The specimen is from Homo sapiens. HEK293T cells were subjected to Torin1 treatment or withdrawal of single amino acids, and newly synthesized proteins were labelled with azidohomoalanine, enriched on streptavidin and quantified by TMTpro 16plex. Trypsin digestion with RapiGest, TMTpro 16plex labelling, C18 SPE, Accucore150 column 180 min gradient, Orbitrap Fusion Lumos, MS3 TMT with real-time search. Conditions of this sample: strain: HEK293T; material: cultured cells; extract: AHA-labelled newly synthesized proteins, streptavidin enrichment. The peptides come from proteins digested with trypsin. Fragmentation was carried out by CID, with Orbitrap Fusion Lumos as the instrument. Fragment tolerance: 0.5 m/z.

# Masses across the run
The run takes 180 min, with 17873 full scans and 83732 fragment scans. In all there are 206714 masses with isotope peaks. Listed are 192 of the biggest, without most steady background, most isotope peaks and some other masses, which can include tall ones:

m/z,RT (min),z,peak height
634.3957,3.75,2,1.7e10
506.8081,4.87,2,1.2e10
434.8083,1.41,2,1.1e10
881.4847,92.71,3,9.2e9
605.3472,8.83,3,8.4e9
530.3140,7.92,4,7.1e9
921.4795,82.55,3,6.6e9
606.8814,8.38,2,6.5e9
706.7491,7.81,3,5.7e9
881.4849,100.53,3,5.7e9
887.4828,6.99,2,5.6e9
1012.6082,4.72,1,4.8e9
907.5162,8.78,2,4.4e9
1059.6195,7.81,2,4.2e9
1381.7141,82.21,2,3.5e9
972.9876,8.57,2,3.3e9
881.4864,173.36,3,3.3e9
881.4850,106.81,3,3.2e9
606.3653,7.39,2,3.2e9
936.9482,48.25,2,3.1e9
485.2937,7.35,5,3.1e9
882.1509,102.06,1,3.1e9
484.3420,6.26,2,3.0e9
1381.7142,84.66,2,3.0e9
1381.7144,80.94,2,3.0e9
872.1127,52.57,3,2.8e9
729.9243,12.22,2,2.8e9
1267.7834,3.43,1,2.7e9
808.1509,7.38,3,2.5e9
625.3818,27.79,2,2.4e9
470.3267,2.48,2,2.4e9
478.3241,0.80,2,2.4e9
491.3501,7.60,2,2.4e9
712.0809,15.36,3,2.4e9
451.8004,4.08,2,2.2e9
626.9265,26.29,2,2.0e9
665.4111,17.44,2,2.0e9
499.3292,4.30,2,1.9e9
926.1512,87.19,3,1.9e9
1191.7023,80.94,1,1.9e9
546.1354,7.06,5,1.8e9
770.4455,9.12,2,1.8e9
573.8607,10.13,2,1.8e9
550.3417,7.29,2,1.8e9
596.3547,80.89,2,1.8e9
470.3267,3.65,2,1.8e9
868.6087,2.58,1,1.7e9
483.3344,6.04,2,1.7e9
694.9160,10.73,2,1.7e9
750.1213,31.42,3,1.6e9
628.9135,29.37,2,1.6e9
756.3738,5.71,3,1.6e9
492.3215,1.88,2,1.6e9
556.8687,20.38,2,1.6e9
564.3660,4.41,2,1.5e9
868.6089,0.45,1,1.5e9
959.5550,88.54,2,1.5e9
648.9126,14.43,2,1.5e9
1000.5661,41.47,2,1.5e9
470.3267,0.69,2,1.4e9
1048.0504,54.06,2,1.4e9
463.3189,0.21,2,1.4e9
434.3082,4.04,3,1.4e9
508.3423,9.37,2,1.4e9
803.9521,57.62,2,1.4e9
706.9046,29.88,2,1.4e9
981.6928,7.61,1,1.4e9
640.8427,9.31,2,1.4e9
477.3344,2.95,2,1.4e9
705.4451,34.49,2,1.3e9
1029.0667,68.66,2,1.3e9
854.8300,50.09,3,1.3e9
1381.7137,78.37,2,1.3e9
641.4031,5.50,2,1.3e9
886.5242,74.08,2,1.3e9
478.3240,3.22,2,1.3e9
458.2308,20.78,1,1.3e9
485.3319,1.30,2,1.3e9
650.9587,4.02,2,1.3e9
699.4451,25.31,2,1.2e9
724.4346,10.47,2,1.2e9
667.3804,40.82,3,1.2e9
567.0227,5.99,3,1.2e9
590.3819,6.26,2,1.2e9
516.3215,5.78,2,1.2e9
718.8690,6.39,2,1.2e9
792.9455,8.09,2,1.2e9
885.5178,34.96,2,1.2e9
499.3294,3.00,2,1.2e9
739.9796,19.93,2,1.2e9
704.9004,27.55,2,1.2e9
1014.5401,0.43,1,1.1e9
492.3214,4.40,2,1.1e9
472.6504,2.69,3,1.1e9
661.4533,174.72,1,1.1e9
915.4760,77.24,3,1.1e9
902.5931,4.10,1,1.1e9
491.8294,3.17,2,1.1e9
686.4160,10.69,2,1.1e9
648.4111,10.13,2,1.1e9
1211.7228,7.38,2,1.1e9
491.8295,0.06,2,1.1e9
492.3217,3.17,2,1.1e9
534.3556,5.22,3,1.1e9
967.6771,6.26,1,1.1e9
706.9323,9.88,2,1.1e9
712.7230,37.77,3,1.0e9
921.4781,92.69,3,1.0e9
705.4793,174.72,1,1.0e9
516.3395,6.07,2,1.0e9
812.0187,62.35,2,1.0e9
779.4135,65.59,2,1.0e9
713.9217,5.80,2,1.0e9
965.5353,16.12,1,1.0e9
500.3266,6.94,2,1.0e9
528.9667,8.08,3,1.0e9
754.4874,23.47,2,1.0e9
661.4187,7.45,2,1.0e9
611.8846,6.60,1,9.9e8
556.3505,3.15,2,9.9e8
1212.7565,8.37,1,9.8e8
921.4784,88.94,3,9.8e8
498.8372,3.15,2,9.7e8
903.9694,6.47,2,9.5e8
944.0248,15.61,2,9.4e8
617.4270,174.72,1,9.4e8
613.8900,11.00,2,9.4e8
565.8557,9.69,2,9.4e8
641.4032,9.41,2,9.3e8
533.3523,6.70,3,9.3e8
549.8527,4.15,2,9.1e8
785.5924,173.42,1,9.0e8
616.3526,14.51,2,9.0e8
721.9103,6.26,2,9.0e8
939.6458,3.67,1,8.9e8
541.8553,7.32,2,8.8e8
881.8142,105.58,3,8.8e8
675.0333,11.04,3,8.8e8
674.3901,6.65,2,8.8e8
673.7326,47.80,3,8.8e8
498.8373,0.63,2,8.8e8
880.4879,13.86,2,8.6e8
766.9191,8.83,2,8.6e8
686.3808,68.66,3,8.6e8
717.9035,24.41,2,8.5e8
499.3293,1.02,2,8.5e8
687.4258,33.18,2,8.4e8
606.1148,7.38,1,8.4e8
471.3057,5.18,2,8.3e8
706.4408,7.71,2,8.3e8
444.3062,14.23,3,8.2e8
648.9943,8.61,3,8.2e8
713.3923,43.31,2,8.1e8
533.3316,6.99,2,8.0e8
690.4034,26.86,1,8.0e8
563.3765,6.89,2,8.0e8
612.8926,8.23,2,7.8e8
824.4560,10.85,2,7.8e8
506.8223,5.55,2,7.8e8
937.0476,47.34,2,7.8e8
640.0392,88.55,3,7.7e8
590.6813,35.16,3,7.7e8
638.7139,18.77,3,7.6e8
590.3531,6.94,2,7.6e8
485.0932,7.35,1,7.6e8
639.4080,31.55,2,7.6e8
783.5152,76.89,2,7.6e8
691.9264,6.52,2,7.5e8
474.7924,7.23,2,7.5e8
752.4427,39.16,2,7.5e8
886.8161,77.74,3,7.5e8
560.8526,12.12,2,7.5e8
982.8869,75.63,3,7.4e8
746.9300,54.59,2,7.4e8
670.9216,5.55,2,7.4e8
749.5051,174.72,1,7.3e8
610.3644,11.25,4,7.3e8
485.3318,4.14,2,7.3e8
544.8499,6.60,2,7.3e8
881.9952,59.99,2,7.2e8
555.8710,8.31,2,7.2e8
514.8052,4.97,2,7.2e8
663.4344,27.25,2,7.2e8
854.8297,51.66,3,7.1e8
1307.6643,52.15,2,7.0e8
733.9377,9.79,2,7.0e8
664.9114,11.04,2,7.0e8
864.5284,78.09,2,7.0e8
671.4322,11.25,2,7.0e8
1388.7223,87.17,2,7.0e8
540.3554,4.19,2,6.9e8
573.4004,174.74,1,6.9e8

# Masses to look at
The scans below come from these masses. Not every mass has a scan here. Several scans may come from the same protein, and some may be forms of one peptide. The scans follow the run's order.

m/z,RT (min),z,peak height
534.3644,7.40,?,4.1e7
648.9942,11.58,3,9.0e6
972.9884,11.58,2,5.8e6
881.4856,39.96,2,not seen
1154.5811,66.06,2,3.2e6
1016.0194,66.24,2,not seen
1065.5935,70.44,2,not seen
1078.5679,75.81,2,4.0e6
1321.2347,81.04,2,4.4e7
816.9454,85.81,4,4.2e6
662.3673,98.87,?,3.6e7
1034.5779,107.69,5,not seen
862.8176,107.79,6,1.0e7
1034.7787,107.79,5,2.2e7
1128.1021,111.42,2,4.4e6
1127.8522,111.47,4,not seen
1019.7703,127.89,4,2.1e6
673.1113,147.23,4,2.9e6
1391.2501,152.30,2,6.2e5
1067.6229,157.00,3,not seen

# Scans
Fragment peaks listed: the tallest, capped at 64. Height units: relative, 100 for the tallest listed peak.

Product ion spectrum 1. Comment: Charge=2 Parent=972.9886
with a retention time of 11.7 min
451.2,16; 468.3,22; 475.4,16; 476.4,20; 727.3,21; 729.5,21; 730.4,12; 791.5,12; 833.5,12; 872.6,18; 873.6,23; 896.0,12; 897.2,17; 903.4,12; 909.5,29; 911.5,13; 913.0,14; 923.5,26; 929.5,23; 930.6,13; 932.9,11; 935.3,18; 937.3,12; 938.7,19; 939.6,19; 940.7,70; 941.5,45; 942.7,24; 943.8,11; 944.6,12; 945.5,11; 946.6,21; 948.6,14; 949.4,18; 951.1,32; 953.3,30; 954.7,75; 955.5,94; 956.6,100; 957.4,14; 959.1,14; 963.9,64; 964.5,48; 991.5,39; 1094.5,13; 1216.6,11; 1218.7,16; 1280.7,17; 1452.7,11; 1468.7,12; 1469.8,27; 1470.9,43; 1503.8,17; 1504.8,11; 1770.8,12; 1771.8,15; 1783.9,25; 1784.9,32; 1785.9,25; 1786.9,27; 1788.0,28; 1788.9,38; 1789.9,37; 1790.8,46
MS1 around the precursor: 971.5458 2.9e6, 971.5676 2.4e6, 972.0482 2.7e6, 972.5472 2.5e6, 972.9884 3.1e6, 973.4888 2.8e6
Candidates, best first:
#1 (tmtpro)-HSTVFDNLPNPEDR, fairly confident, 90%
Protein: Serotransferrin (TF, Q29443, Bos taurus), a common contaminant
Matched peaks: 954.7 is y8, 963.9 is p-H2O 2+, 991.5 is b6, 729.5 is b4, 727.3 is y6, 1503.8 is y13, 1218.7 is b8, 1771.8 is b13 isotope, 1770.8 is b13, 730.4 is b4 isotope, 1216.6 is y10, 1504.8 is y13 isotope

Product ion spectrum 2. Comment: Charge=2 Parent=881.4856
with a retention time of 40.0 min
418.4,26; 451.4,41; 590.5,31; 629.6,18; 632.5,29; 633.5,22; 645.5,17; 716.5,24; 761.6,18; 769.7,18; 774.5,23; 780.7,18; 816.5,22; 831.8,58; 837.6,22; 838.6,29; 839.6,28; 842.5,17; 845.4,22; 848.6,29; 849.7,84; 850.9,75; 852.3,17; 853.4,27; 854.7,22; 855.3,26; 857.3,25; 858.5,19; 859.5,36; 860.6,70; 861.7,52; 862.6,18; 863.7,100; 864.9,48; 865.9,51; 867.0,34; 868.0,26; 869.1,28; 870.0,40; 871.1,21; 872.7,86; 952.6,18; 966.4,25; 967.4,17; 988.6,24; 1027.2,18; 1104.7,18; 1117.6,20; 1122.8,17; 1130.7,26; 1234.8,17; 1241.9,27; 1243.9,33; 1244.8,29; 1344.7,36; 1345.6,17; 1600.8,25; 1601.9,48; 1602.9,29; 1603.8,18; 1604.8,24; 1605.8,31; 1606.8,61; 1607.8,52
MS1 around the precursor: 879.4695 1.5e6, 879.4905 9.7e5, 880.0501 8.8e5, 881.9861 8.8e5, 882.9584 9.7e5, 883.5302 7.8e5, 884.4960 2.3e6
Candidates, best first:
#1 (tmtpro)-LNLENIETENIR, fairly confident, 90%
Protein: Centromere-associated protein E (CENPE, Q02224)
Matched peaks: 872.7 is p-H2O 2+, 860.6 is a5, 1344.7 is y11, 632.5 is y5, 1130.7 is b7, 418.4 is b1, 988.6 is y8, 774.5 is b4, 1117.6 is y9, 761.6 is y6, 1345.6 is y11 isotope, 645.5 is b3

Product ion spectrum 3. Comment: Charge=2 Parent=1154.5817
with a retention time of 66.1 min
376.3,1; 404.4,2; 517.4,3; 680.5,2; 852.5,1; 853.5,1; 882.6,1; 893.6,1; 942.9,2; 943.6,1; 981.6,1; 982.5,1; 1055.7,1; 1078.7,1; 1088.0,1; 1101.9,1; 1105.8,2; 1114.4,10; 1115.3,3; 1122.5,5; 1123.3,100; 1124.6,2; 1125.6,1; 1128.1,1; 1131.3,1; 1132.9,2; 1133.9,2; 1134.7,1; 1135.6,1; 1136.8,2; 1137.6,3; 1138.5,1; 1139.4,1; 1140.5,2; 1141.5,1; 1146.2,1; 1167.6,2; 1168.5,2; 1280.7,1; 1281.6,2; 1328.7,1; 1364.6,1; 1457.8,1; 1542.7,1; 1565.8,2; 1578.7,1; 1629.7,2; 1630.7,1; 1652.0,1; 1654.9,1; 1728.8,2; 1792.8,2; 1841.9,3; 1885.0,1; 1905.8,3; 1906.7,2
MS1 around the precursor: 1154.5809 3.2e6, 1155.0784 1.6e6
Candidates, best first:
#1 (tmtpro)-VLYSNM(ox)LGEENTYLWR, fairly confident, 90%
Protein: Solute carrier family 25 member 3 (SLC25A3, Q00325)
Matched peaks: 517.4 is b2, 1124.6 is b7-NH3, 404.4 is b1, 1125.6 is b7-NH3 isotope

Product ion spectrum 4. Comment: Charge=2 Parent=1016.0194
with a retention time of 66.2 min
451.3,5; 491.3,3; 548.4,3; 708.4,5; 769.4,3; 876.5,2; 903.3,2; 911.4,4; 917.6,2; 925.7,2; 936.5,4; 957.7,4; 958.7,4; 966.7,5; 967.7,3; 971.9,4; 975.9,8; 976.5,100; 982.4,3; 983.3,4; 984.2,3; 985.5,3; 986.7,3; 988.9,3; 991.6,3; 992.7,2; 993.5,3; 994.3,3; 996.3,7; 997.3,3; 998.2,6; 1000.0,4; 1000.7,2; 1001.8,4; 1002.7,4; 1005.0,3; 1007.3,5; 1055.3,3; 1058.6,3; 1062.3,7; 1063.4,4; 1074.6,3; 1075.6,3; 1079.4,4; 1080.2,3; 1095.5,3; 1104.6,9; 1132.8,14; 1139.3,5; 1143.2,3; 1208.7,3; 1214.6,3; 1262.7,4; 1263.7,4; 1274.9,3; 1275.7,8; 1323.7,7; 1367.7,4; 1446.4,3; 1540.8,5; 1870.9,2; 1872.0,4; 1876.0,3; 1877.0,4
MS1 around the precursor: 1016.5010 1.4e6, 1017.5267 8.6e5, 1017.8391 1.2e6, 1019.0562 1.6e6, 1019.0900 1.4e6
Candidates, best first:
#1 (tmtpro)-ADYDNLVLDYEQLR, fairly confident, 90%
Protein: Centromere-associated protein E (CENPE, Q02224)
Matched peaks: 1323.7 is b9, 708.4 is y5, 1540.8 is y12, 936.5 is y7, 1262.7 is y10, 1263.7 is y10 isotope, 769.4 is b4, 1208.7 is b8, 1095.5 is b7, 491.3 is b2

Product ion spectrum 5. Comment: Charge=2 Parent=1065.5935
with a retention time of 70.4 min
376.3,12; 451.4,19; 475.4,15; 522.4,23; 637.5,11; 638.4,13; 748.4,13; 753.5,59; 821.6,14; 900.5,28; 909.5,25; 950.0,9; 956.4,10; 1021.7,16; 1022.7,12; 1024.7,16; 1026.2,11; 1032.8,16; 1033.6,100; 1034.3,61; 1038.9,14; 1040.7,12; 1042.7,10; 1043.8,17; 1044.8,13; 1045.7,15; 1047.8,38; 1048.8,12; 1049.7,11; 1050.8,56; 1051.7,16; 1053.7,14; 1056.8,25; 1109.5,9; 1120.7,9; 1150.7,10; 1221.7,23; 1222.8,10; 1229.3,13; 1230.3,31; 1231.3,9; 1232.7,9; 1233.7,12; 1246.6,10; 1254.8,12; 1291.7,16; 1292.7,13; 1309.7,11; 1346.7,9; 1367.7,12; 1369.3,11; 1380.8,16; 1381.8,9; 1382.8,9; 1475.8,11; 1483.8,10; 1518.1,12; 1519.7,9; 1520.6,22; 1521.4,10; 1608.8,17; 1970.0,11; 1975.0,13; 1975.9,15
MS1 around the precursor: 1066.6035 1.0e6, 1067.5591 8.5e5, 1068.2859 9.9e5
Candidates, best first:
#1 (tmtpro)-QTLFDAETVALDAK(tmtpro), confident, 99%
Protein: Centromere-associated protein E (CENPE, Q02224)
Matched peaks: 909.5 is b5, 1056.8 is p-H2O 2+, 1221.7 is y9, 522.4 is y2, 451.4 is y1, 1608.8 is b12, 1380.8 is b10, 1021.7 is y7, 1291.7 is b9-H2O, 821.6 is y5, 1022.7 is y7 isotope, 1475.8 is b11-H2O, 637.5 is y3, 1309.7 is b9, 1222.8 is y9 isotope, 1483.8 is y11, 1150.7 is y8, 1381.8 is b10 isotope, 1109.5 is b7

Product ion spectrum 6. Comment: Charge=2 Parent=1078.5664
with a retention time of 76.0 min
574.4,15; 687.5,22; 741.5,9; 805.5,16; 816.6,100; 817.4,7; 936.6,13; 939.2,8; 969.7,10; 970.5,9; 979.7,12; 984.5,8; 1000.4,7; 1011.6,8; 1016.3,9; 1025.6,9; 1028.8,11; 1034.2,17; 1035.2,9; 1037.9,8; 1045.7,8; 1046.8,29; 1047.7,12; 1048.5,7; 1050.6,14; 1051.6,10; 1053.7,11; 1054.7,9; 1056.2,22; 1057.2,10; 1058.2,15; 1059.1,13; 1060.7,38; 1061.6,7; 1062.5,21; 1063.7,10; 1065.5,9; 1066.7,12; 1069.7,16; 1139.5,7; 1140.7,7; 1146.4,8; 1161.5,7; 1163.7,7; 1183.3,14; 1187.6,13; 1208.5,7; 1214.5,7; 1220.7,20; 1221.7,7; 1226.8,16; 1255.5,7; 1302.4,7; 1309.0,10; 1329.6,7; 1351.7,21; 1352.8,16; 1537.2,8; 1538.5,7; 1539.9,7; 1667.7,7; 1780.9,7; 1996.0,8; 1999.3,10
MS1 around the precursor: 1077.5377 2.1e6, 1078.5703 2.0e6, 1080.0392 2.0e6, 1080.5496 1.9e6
Candidates, best first:
#1 (tmtpro)-ALNSDMPLYILSSSQGR, fairly confident, 90%
Protein: Nonsense-mediated mRNA decay factor SMG8 (SMG8, Q8ND04)
Matched peaks: 1351.7 is y12, 1220.7 is y11, 1352.8 is y12 isotope, 805.5 is b5, 1069.7 is p-H2O 2+, 936.6 is b6, 1146.4 is b8, 1667.7 is y15, 1780.9 is y16, 1221.7 is y11 isotope

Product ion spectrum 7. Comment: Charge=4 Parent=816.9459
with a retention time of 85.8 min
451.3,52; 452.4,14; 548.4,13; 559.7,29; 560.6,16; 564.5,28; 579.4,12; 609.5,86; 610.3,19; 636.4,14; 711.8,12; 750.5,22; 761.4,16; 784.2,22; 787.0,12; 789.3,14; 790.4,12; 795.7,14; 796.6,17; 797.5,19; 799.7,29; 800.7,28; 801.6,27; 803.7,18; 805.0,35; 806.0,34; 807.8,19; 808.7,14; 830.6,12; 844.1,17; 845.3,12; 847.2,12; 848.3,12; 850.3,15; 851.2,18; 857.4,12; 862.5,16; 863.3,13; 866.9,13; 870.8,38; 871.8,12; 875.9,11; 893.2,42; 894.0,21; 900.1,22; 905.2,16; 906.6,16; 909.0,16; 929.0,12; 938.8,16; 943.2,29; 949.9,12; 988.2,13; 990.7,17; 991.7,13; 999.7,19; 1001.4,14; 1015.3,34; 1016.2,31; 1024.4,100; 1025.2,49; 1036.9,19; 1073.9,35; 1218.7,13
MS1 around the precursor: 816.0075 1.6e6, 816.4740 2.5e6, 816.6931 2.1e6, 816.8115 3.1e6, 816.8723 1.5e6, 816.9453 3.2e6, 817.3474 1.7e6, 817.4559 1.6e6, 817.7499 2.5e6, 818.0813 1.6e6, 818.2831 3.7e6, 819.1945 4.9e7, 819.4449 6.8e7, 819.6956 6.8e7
Candidates, best first: not identified

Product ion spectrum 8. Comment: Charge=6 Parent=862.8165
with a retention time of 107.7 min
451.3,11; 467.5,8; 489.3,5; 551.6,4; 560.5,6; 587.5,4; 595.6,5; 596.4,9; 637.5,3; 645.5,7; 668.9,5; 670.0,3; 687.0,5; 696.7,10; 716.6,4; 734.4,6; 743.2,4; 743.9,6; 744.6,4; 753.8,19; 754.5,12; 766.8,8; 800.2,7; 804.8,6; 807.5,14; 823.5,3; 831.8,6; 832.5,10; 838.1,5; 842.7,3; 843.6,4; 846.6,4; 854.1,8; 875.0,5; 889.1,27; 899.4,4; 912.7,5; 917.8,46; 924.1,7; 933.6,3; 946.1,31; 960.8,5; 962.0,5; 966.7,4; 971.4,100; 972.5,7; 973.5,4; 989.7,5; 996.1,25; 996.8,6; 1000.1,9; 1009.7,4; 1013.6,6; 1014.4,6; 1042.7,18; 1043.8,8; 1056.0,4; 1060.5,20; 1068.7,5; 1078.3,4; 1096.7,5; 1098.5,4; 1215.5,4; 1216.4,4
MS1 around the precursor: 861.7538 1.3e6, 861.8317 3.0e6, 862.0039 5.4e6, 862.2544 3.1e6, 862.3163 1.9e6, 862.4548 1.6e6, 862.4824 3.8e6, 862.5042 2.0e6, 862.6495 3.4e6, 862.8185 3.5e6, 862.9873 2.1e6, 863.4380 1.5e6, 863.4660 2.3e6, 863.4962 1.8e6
Candidates, best first:
#1 (tmtpro)-VVEREEAVPEASPVTQAGASVITVETVIQENVGAQK(tmtpro)IPGEK(tmtpro), fairly confident, 85%
#2 another sequence or form, doubtful, 15%
Matched peaks: 917.8 is b5, 1060.5 is y14 2+, 451.3 is y1, 734.4 is y4, 637.5 is y3

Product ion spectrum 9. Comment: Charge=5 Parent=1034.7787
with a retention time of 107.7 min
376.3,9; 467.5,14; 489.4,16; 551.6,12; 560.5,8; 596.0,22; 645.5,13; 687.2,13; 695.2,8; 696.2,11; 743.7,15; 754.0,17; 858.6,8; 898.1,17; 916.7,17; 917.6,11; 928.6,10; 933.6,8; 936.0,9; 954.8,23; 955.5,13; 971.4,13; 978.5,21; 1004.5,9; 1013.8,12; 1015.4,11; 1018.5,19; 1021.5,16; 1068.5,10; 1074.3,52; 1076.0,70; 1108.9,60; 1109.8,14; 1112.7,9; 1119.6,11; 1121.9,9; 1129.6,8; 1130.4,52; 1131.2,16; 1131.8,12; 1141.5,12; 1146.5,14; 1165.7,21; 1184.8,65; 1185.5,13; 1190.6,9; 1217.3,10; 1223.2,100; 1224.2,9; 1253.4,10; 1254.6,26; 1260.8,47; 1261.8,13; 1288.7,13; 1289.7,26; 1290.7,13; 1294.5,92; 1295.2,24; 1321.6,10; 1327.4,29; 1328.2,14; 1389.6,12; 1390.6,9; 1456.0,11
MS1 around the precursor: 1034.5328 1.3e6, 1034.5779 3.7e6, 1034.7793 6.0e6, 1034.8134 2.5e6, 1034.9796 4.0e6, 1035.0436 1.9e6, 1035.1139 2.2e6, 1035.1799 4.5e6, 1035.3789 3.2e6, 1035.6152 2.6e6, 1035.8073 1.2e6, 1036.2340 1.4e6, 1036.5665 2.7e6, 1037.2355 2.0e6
Candidates, best first:
#1 (tmtpro)-AISNNEADAVTLDGGLVYEAGLK(tmtpro)PNNLK(tmtpro)PVVAEFHGTK(tmtpro) selected as M+1, tentative, 55%
#2 (tmtpro)-AISNNEADAVTLDGGLVYEAGLK(tmtpro)PNN(deam)LK(tmtpro)PVVAEFHGTK(tmtpro), doubtful, 20%
#3 (tmtpro)-AISNNEADAVTLDGGLVYEAGLK(tmtpro)PN(deam)NLK(tmtpro)PVVAEFHGTK(tmtpro), doubtful, 20%
Deamidation and a 13C precursor both add about 1 Da.
Protein: Serotransferrin (TF, Q29443, Bos taurus), a common contaminant
Matched peaks under the best match: 1223.2 is y26 3+, 1294.5 is y28 3+, 1076.0 is y21 3+, 1184.8 is y25 3+, 1108.9 is y22 3+, 1130.4 is y15 2+, 1260.8 is y27 3+, 1327.4 is y29 3+, 1289.7 is b10, 978.5 is y19 3+, 1021.5 is y20 3+, 489.4 is b2, 1290.7 is b10 isotope, 1456.0 is b23 2+ or y33 3+, 1119.6 is b8, 1190.6 is b9, 1004.5 is b7, 376.3 is b1, 933.6 is b6

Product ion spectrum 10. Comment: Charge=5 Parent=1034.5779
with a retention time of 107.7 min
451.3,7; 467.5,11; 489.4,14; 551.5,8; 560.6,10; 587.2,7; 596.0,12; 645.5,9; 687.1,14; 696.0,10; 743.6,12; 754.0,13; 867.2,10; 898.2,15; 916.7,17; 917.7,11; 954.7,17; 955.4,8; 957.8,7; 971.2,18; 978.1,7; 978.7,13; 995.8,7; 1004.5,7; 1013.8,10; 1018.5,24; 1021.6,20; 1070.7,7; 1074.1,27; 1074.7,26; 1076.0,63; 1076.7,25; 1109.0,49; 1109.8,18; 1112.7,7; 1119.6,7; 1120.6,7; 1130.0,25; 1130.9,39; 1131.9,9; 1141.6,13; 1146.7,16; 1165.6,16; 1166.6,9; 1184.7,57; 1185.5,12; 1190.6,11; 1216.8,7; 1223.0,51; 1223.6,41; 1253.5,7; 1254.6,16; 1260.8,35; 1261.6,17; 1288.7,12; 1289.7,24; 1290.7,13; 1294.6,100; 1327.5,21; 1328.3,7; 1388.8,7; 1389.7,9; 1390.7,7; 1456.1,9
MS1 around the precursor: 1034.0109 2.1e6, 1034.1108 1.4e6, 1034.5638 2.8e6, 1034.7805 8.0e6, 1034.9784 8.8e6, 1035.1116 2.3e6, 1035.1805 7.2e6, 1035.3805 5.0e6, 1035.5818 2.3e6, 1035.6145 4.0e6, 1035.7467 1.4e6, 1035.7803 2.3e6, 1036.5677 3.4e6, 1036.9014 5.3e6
Candidates, best first:
#1 (tmtpro)-AISNNEADAVTLDGGLVYEAGLK(tmtpro)PNNLK(tmtpro)PVVAEFHGTK(tmtpro), confident, 99%
Protein: Serotransferrin (TF, Q29443, Bos taurus), a common contaminant
Matched peaks: 1076.0 is y21 3+, 1184.7 is y25 3+, 1223.0 is y26 3+, 1109.0 is y22 3+, 1260.8 is y27 3+, 1076.7 is y7-NH3, 1289.7 is b10, 1021.6 is y20 3+, 1146.7 is y23 3+, 1165.6 is y24 3+, 489.4 is b2, 1290.7 is b10 isotope, 1190.6 is b9, 1456.1 is b23 2+ or y33 3+, 1388.8 is y10, 451.3 is y1, 1119.6 is b8

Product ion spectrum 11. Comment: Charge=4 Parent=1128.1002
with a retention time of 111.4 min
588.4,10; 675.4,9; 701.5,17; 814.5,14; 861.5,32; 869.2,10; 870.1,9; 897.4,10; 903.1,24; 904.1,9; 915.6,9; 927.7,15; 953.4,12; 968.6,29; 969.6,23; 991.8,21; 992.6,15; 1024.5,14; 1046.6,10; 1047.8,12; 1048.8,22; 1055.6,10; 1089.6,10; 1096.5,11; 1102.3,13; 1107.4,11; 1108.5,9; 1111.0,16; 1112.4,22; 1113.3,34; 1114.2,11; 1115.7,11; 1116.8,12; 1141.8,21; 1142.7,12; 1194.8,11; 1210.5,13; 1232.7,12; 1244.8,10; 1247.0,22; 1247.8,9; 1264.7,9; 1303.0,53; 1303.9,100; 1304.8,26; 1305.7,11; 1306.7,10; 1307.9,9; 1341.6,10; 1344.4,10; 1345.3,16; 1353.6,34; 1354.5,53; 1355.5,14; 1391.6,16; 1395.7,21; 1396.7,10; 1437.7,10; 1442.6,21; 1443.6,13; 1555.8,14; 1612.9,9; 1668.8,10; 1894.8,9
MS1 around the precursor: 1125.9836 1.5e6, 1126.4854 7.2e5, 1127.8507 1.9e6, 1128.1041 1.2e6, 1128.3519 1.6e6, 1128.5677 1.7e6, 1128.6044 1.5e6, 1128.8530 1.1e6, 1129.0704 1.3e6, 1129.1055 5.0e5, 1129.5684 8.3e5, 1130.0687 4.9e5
Candidates, best first:
#1 (tmtpro)-K(tmtpro)LDDQSEDEALELEGPLITPGSGSIYSSPGLYSK(tmtpro) selected as M+1, fairly confident, 85%
#2 (tmtpro)-K(tmtpro)LDDQ(deam)SEDEALELEGPLITPGSGSIYSSPGLYSK(tmtpro), doubtful, 5%
Deamidation and a 13C precursor both add about 1 Da.
Protein: Fermitin family homolog 2 (FERMT2, Q96AC1)
Matched peaks under the best match: 1303.0 is b18 2+, 1353.6 is b19 2+, 861.5 is b10-H2O 2+, 968.6 is y6, 991.8 is b12 2+, 701.5 is y3, 814.5 is y4, 1055.6 is y7, 1344.4 is b19-H2O 2+, 1668.8 is b9, 1264.7 is y22 2+

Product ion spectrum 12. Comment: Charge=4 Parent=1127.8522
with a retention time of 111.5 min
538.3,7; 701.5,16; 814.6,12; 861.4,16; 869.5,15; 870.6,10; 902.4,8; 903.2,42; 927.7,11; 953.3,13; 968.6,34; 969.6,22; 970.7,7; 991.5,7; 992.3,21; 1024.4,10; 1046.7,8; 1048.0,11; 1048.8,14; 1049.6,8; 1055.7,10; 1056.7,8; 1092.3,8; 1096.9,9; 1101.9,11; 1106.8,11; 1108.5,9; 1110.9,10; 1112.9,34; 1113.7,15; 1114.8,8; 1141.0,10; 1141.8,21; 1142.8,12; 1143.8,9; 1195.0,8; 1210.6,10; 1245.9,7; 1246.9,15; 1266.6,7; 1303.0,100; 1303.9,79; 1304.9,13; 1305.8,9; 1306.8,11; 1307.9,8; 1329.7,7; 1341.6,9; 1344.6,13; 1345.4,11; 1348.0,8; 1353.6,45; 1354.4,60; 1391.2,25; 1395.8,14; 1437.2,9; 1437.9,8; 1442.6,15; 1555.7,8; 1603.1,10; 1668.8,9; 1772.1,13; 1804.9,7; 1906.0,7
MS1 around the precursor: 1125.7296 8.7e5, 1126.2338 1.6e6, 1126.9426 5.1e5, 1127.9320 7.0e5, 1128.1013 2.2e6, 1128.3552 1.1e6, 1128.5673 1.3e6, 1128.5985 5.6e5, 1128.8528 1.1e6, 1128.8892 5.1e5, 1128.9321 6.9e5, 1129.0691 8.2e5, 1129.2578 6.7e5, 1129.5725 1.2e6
Candidates, best first:
#1 (tmtpro)-K(tmtpro)LDDQSEDEALELEGPLITPGSGSIYSSPGLYSK(tmtpro), confident, 99%
Protein: Fermitin family homolog 2 (FERMT2, Q96AC1)
Matched peaks: 1303.0 is b18 2+, 1353.6 is b19 2+, 1112.9 is b14 2+, 968.6 is y6, 969.6 is y6 isotope, 701.5 is y3, 953.3 is y16 2+, 814.6 is y4, 1048.0 is b13 2+, 1055.7 is y7, 1668.8 is b9, 1056.7 is y7 isotope, 902.4 is y15 2+, 991.5 is b12 2+, 538.3 is y2

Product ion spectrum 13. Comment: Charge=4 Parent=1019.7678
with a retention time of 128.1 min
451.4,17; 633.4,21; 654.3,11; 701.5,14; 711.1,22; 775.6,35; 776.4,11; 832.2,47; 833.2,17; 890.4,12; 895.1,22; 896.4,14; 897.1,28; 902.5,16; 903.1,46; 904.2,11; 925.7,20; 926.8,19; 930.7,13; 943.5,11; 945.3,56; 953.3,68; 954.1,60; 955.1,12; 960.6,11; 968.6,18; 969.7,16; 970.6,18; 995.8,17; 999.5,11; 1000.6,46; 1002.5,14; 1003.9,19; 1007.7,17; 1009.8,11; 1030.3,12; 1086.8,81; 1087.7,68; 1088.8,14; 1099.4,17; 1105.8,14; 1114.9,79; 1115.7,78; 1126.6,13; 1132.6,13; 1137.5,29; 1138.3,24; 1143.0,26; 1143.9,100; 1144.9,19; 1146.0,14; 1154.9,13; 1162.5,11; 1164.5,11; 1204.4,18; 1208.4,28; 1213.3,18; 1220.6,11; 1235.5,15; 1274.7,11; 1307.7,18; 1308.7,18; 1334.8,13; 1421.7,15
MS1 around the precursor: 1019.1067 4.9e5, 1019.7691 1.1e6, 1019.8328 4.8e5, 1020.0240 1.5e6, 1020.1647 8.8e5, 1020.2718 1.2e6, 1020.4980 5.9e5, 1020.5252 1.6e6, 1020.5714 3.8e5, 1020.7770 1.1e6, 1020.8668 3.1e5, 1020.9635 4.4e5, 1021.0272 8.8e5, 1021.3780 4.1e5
Compared with scan 12, the neutral mass is about 432.34 Da lighter. The peaks in common include scan 12's y3, y6, y15 2+ and y16 2+. Shifted by that mass, divided by the ion's charge: that scan's b12 2+ to 775.6 (b11 2+ here), b13 2+ to 832.2 (b12 2+ here), b18 2+ to 1086.8 (b17 2+ here).
Candidates, best first:
#1 (tmtpro)-LDDQSEDEALELEGPLITPGSGSIYSSPGLYSK(tmtpro), fairly confident, 90%
Protein: Fermitin family homolog 2 (FERMT2, Q96AC1)
Matched peaks: 1086.8 is b17 2+, 1114.9 is y19 2+, 953.3 is y16 2+, 832.2 is b12 2+, 1000.6 is y17-H2O 2+, 775.6 is b11 2+, 968.6 is y6, 1307.7 is b9, 1308.7 is b9 isotope, 451.4 is y1, 902.5 is y15 2+, 701.5 is y3, 1030.3 is b16 2+, 1009.8 is y17 2+

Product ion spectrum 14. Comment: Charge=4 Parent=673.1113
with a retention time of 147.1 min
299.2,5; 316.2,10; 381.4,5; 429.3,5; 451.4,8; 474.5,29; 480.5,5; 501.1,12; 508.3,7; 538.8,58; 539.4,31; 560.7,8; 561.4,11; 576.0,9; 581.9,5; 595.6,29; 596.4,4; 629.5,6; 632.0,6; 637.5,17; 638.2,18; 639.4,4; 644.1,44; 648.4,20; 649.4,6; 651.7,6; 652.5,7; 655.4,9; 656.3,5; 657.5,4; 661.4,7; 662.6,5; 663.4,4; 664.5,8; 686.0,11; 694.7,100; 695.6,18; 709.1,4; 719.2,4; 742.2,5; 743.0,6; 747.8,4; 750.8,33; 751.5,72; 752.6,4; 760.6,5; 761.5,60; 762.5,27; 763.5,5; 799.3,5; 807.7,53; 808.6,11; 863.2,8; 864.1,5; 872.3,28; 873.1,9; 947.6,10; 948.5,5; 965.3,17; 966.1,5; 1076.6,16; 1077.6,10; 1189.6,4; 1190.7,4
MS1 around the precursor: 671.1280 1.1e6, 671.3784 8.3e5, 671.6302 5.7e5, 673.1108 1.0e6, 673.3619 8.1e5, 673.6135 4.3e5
Candidates, best first:
#1 (tmtpro)-EDVIWELLNHAQEH(ox)FGK(tmtpro), doubtful, 35%
#2 (tmtpro)-EDVIWELLNH(ox)AQEHFGK(tmtpro), doubtful, 35%
#3 another sequence or form, doubtful, 30%
The peaks do not settle the modification site.
Protein: Serotransferrin (TF, Q29443, Bos taurus), a common contaminant, if the peptide is right
Matched peaks under the best match: 694.7 is y9 2+, 761.5 is b4, 538.8 is y11 3+ or b6 2+, 807.7 is y11 2+, 644.1 is y13 3+, 750.8 is y10 2+, 474.5 is b5 2+, 595.6 is b7 2+, 872.3 is y12 2+, 762.5 is b4 isotope, 648.4 is b3, 965.3 is y13 2+, 637.5 is y8 2+ or y3-H2O, 1076.6 is b6, 501.1 is y10 3+, 947.6 is b5, 1077.6 is b6 isotope, 655.4 is y3, 451.4 is y1, 508.3 is y2, 649.4 is b3 isotope, 948.5 is b5 isotope, 656.3 is y3 isotope, 1189.6 is b7, 1190.7 is b7 isotope

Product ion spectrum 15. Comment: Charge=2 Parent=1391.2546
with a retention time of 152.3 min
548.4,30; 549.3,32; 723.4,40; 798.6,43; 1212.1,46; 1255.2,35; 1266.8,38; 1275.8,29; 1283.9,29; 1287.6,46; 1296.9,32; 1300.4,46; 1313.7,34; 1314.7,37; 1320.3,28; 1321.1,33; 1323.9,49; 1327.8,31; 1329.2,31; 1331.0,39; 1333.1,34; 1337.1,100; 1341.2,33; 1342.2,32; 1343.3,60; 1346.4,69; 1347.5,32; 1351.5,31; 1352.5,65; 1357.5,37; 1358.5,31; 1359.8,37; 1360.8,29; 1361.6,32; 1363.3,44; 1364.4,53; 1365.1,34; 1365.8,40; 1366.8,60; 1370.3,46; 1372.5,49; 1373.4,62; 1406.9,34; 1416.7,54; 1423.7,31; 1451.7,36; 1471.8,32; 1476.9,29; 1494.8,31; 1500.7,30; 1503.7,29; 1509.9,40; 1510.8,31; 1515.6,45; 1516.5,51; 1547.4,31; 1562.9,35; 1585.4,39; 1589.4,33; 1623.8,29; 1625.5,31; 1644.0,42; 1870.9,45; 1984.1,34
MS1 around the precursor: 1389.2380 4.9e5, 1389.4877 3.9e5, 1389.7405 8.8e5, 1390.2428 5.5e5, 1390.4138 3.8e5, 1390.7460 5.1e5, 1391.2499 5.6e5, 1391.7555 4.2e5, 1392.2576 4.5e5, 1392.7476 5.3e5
Candidates, best first:
#1 (tmtpro)-TMADSSYNLEVQNILSFLK(tmtpro), fairly confident, 90%
Protein: Fermitin family homolog 2 (FERMT2, Q96AC1)
Matched peaks: 1416.7 is b10, 1287.6 is b9, 1870.9 is b14, 798.6 is y4, 723.4 is b4, 1365.8 is y9, 1266.8 is y8, 1984.1 is b15, 1494.8 is y10, 1476.9 is y10-H2O

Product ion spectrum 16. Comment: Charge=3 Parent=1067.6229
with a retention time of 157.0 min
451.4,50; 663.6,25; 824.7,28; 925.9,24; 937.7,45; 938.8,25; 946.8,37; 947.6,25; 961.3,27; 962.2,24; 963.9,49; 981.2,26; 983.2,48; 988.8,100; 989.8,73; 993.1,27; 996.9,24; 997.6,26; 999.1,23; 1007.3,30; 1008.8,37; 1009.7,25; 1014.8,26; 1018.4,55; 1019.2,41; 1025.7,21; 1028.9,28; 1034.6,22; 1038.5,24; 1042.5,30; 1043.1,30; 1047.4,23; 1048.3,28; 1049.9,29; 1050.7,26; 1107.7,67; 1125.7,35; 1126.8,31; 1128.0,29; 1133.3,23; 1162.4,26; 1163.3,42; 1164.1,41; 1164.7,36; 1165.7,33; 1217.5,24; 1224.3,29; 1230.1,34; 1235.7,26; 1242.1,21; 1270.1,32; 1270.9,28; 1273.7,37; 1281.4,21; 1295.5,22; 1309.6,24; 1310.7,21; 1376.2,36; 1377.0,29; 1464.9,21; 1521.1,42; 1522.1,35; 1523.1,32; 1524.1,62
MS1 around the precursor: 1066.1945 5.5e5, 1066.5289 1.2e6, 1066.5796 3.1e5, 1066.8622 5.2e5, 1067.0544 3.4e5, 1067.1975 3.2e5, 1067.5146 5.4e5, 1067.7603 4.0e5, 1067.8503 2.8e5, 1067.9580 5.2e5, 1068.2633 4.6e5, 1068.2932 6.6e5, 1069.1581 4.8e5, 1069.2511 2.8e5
Candidates, best first:
#1 (tmtpro)-YENLIAGVSGGVLSNLALHPLDLVK(tmtpro), fairly confident, 90%
Protein: Solute carrier family 25 member 32 (SLC25A32, Q9H2D1)
Matched peaks: 988.8 is y6, 989.8 is y6 isotope, 451.4 is y1, 937.7 is b5, 1008.8 is b6, 946.8 is b16 2+, 1164.7 is b8, 1376.2 is b24 2+, 1125.7 is y7, 1165.7 is b8 isotope, 1270.1 is b22 2+, 1126.8 is y7 isotope, 824.7 is b4, 663.6 is y3, 938.8 is b5 isotope, 1009.7 is b6 isotope, 1038.5 is b18 2+, 1464.9 is b12

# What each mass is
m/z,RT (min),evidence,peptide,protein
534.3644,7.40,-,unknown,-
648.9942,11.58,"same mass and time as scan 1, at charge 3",(tmtpro)-HSTVFDNLPNPEDR,"TF of Bos taurus, a contaminant"
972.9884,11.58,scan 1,(tmtpro)-HSTVFDNLPNPEDR,"TF of Bos taurus, a contaminant"
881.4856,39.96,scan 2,(tmtpro)-LNLENIETENIR,CENPE
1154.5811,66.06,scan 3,(tmtpro)-VLYSNM(ox)LGEENTYLWR,SLC25A3
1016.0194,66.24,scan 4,(tmtpro)-ADYDNLVLDYEQLR,CENPE
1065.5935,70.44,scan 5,(tmtpro)-QTLFDAETVALDAK(tmtpro),CENPE
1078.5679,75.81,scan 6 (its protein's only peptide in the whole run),(tmtpro)-ALNSDMPLYILSSSQGR,SMG8 (rests on one peptide)
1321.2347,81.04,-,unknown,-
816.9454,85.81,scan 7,unknown,-
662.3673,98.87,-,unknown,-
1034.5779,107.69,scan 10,(tmtpro)-AISNNEADAVTLDGGLVYEAGLK(tmtpro)PNNLK(tmtpro)PVVAEFHGTK(tmtpro),"TF of Bos taurus, a contaminant"
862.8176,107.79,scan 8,(tmtpro)-VVEREEAVPEASPVTQAGASVITVETVIQENVGAQK(tmtpro)IPGEK(tmtpro),-
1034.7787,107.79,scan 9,(tmtpro)-AISNNEADAVTLDGGLVYEAGLK(tmtpro)PNNLK(tmtpro)PVVAEFHGTK(tmtpro) selected as M+1 (uncertain),"TF of Bos taurus, a contaminant"
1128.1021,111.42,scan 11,(tmtpro)-K(tmtpro)LDDQSEDEALELEGPLITPGSGSIYSSPGLYSK(tmtpro) selected as M+1,FERMT2
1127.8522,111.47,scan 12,(tmtpro)-K(tmtpro)LDDQSEDEALELEGPLITPGSGSIYSSPGLYSK(tmtpro),FERMT2
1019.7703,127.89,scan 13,(tmtpro)-LDDQSEDEALELEGPLITPGSGSIYSSPGLYSK(tmtpro),FERMT2
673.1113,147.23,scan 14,(tmtpro)-EDVIWELLNHAQEH(ox)FGK(tmtpro) (only a guess),"TF of Bos taurus, a contaminant, if the peptide is right"
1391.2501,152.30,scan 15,(tmtpro)-TMADSSYNLEVQNILSFLK(tmtpro),FERMT2
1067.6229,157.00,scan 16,(tmtpro)-YENLIAGVSGGVLSNLALHPLDLVK(tmtpro),SLC25A32

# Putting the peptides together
- Scans 1, 9 and 10: 2 peptides of Serotransferrin (TF, Q29443, Bos taurus), a common contaminant. These scans cover residues 69-106 and 230-243 of its 704 residues. Scan 14 may belong here too.
- Scans 2, 4 and 5: 3 peptides of Centromere-associated protein E (CENPE, Q02224). These scans cover residues 505-518, 625-638 and 1658-1669 of its 2701 residues.
- Scans 11, 12, 13 and 15: 3 peptides of Fermitin family homolog 2 (FERMT2, Q96AC1). These scans cover residues 154-187 and 479-497 of its 680 residues.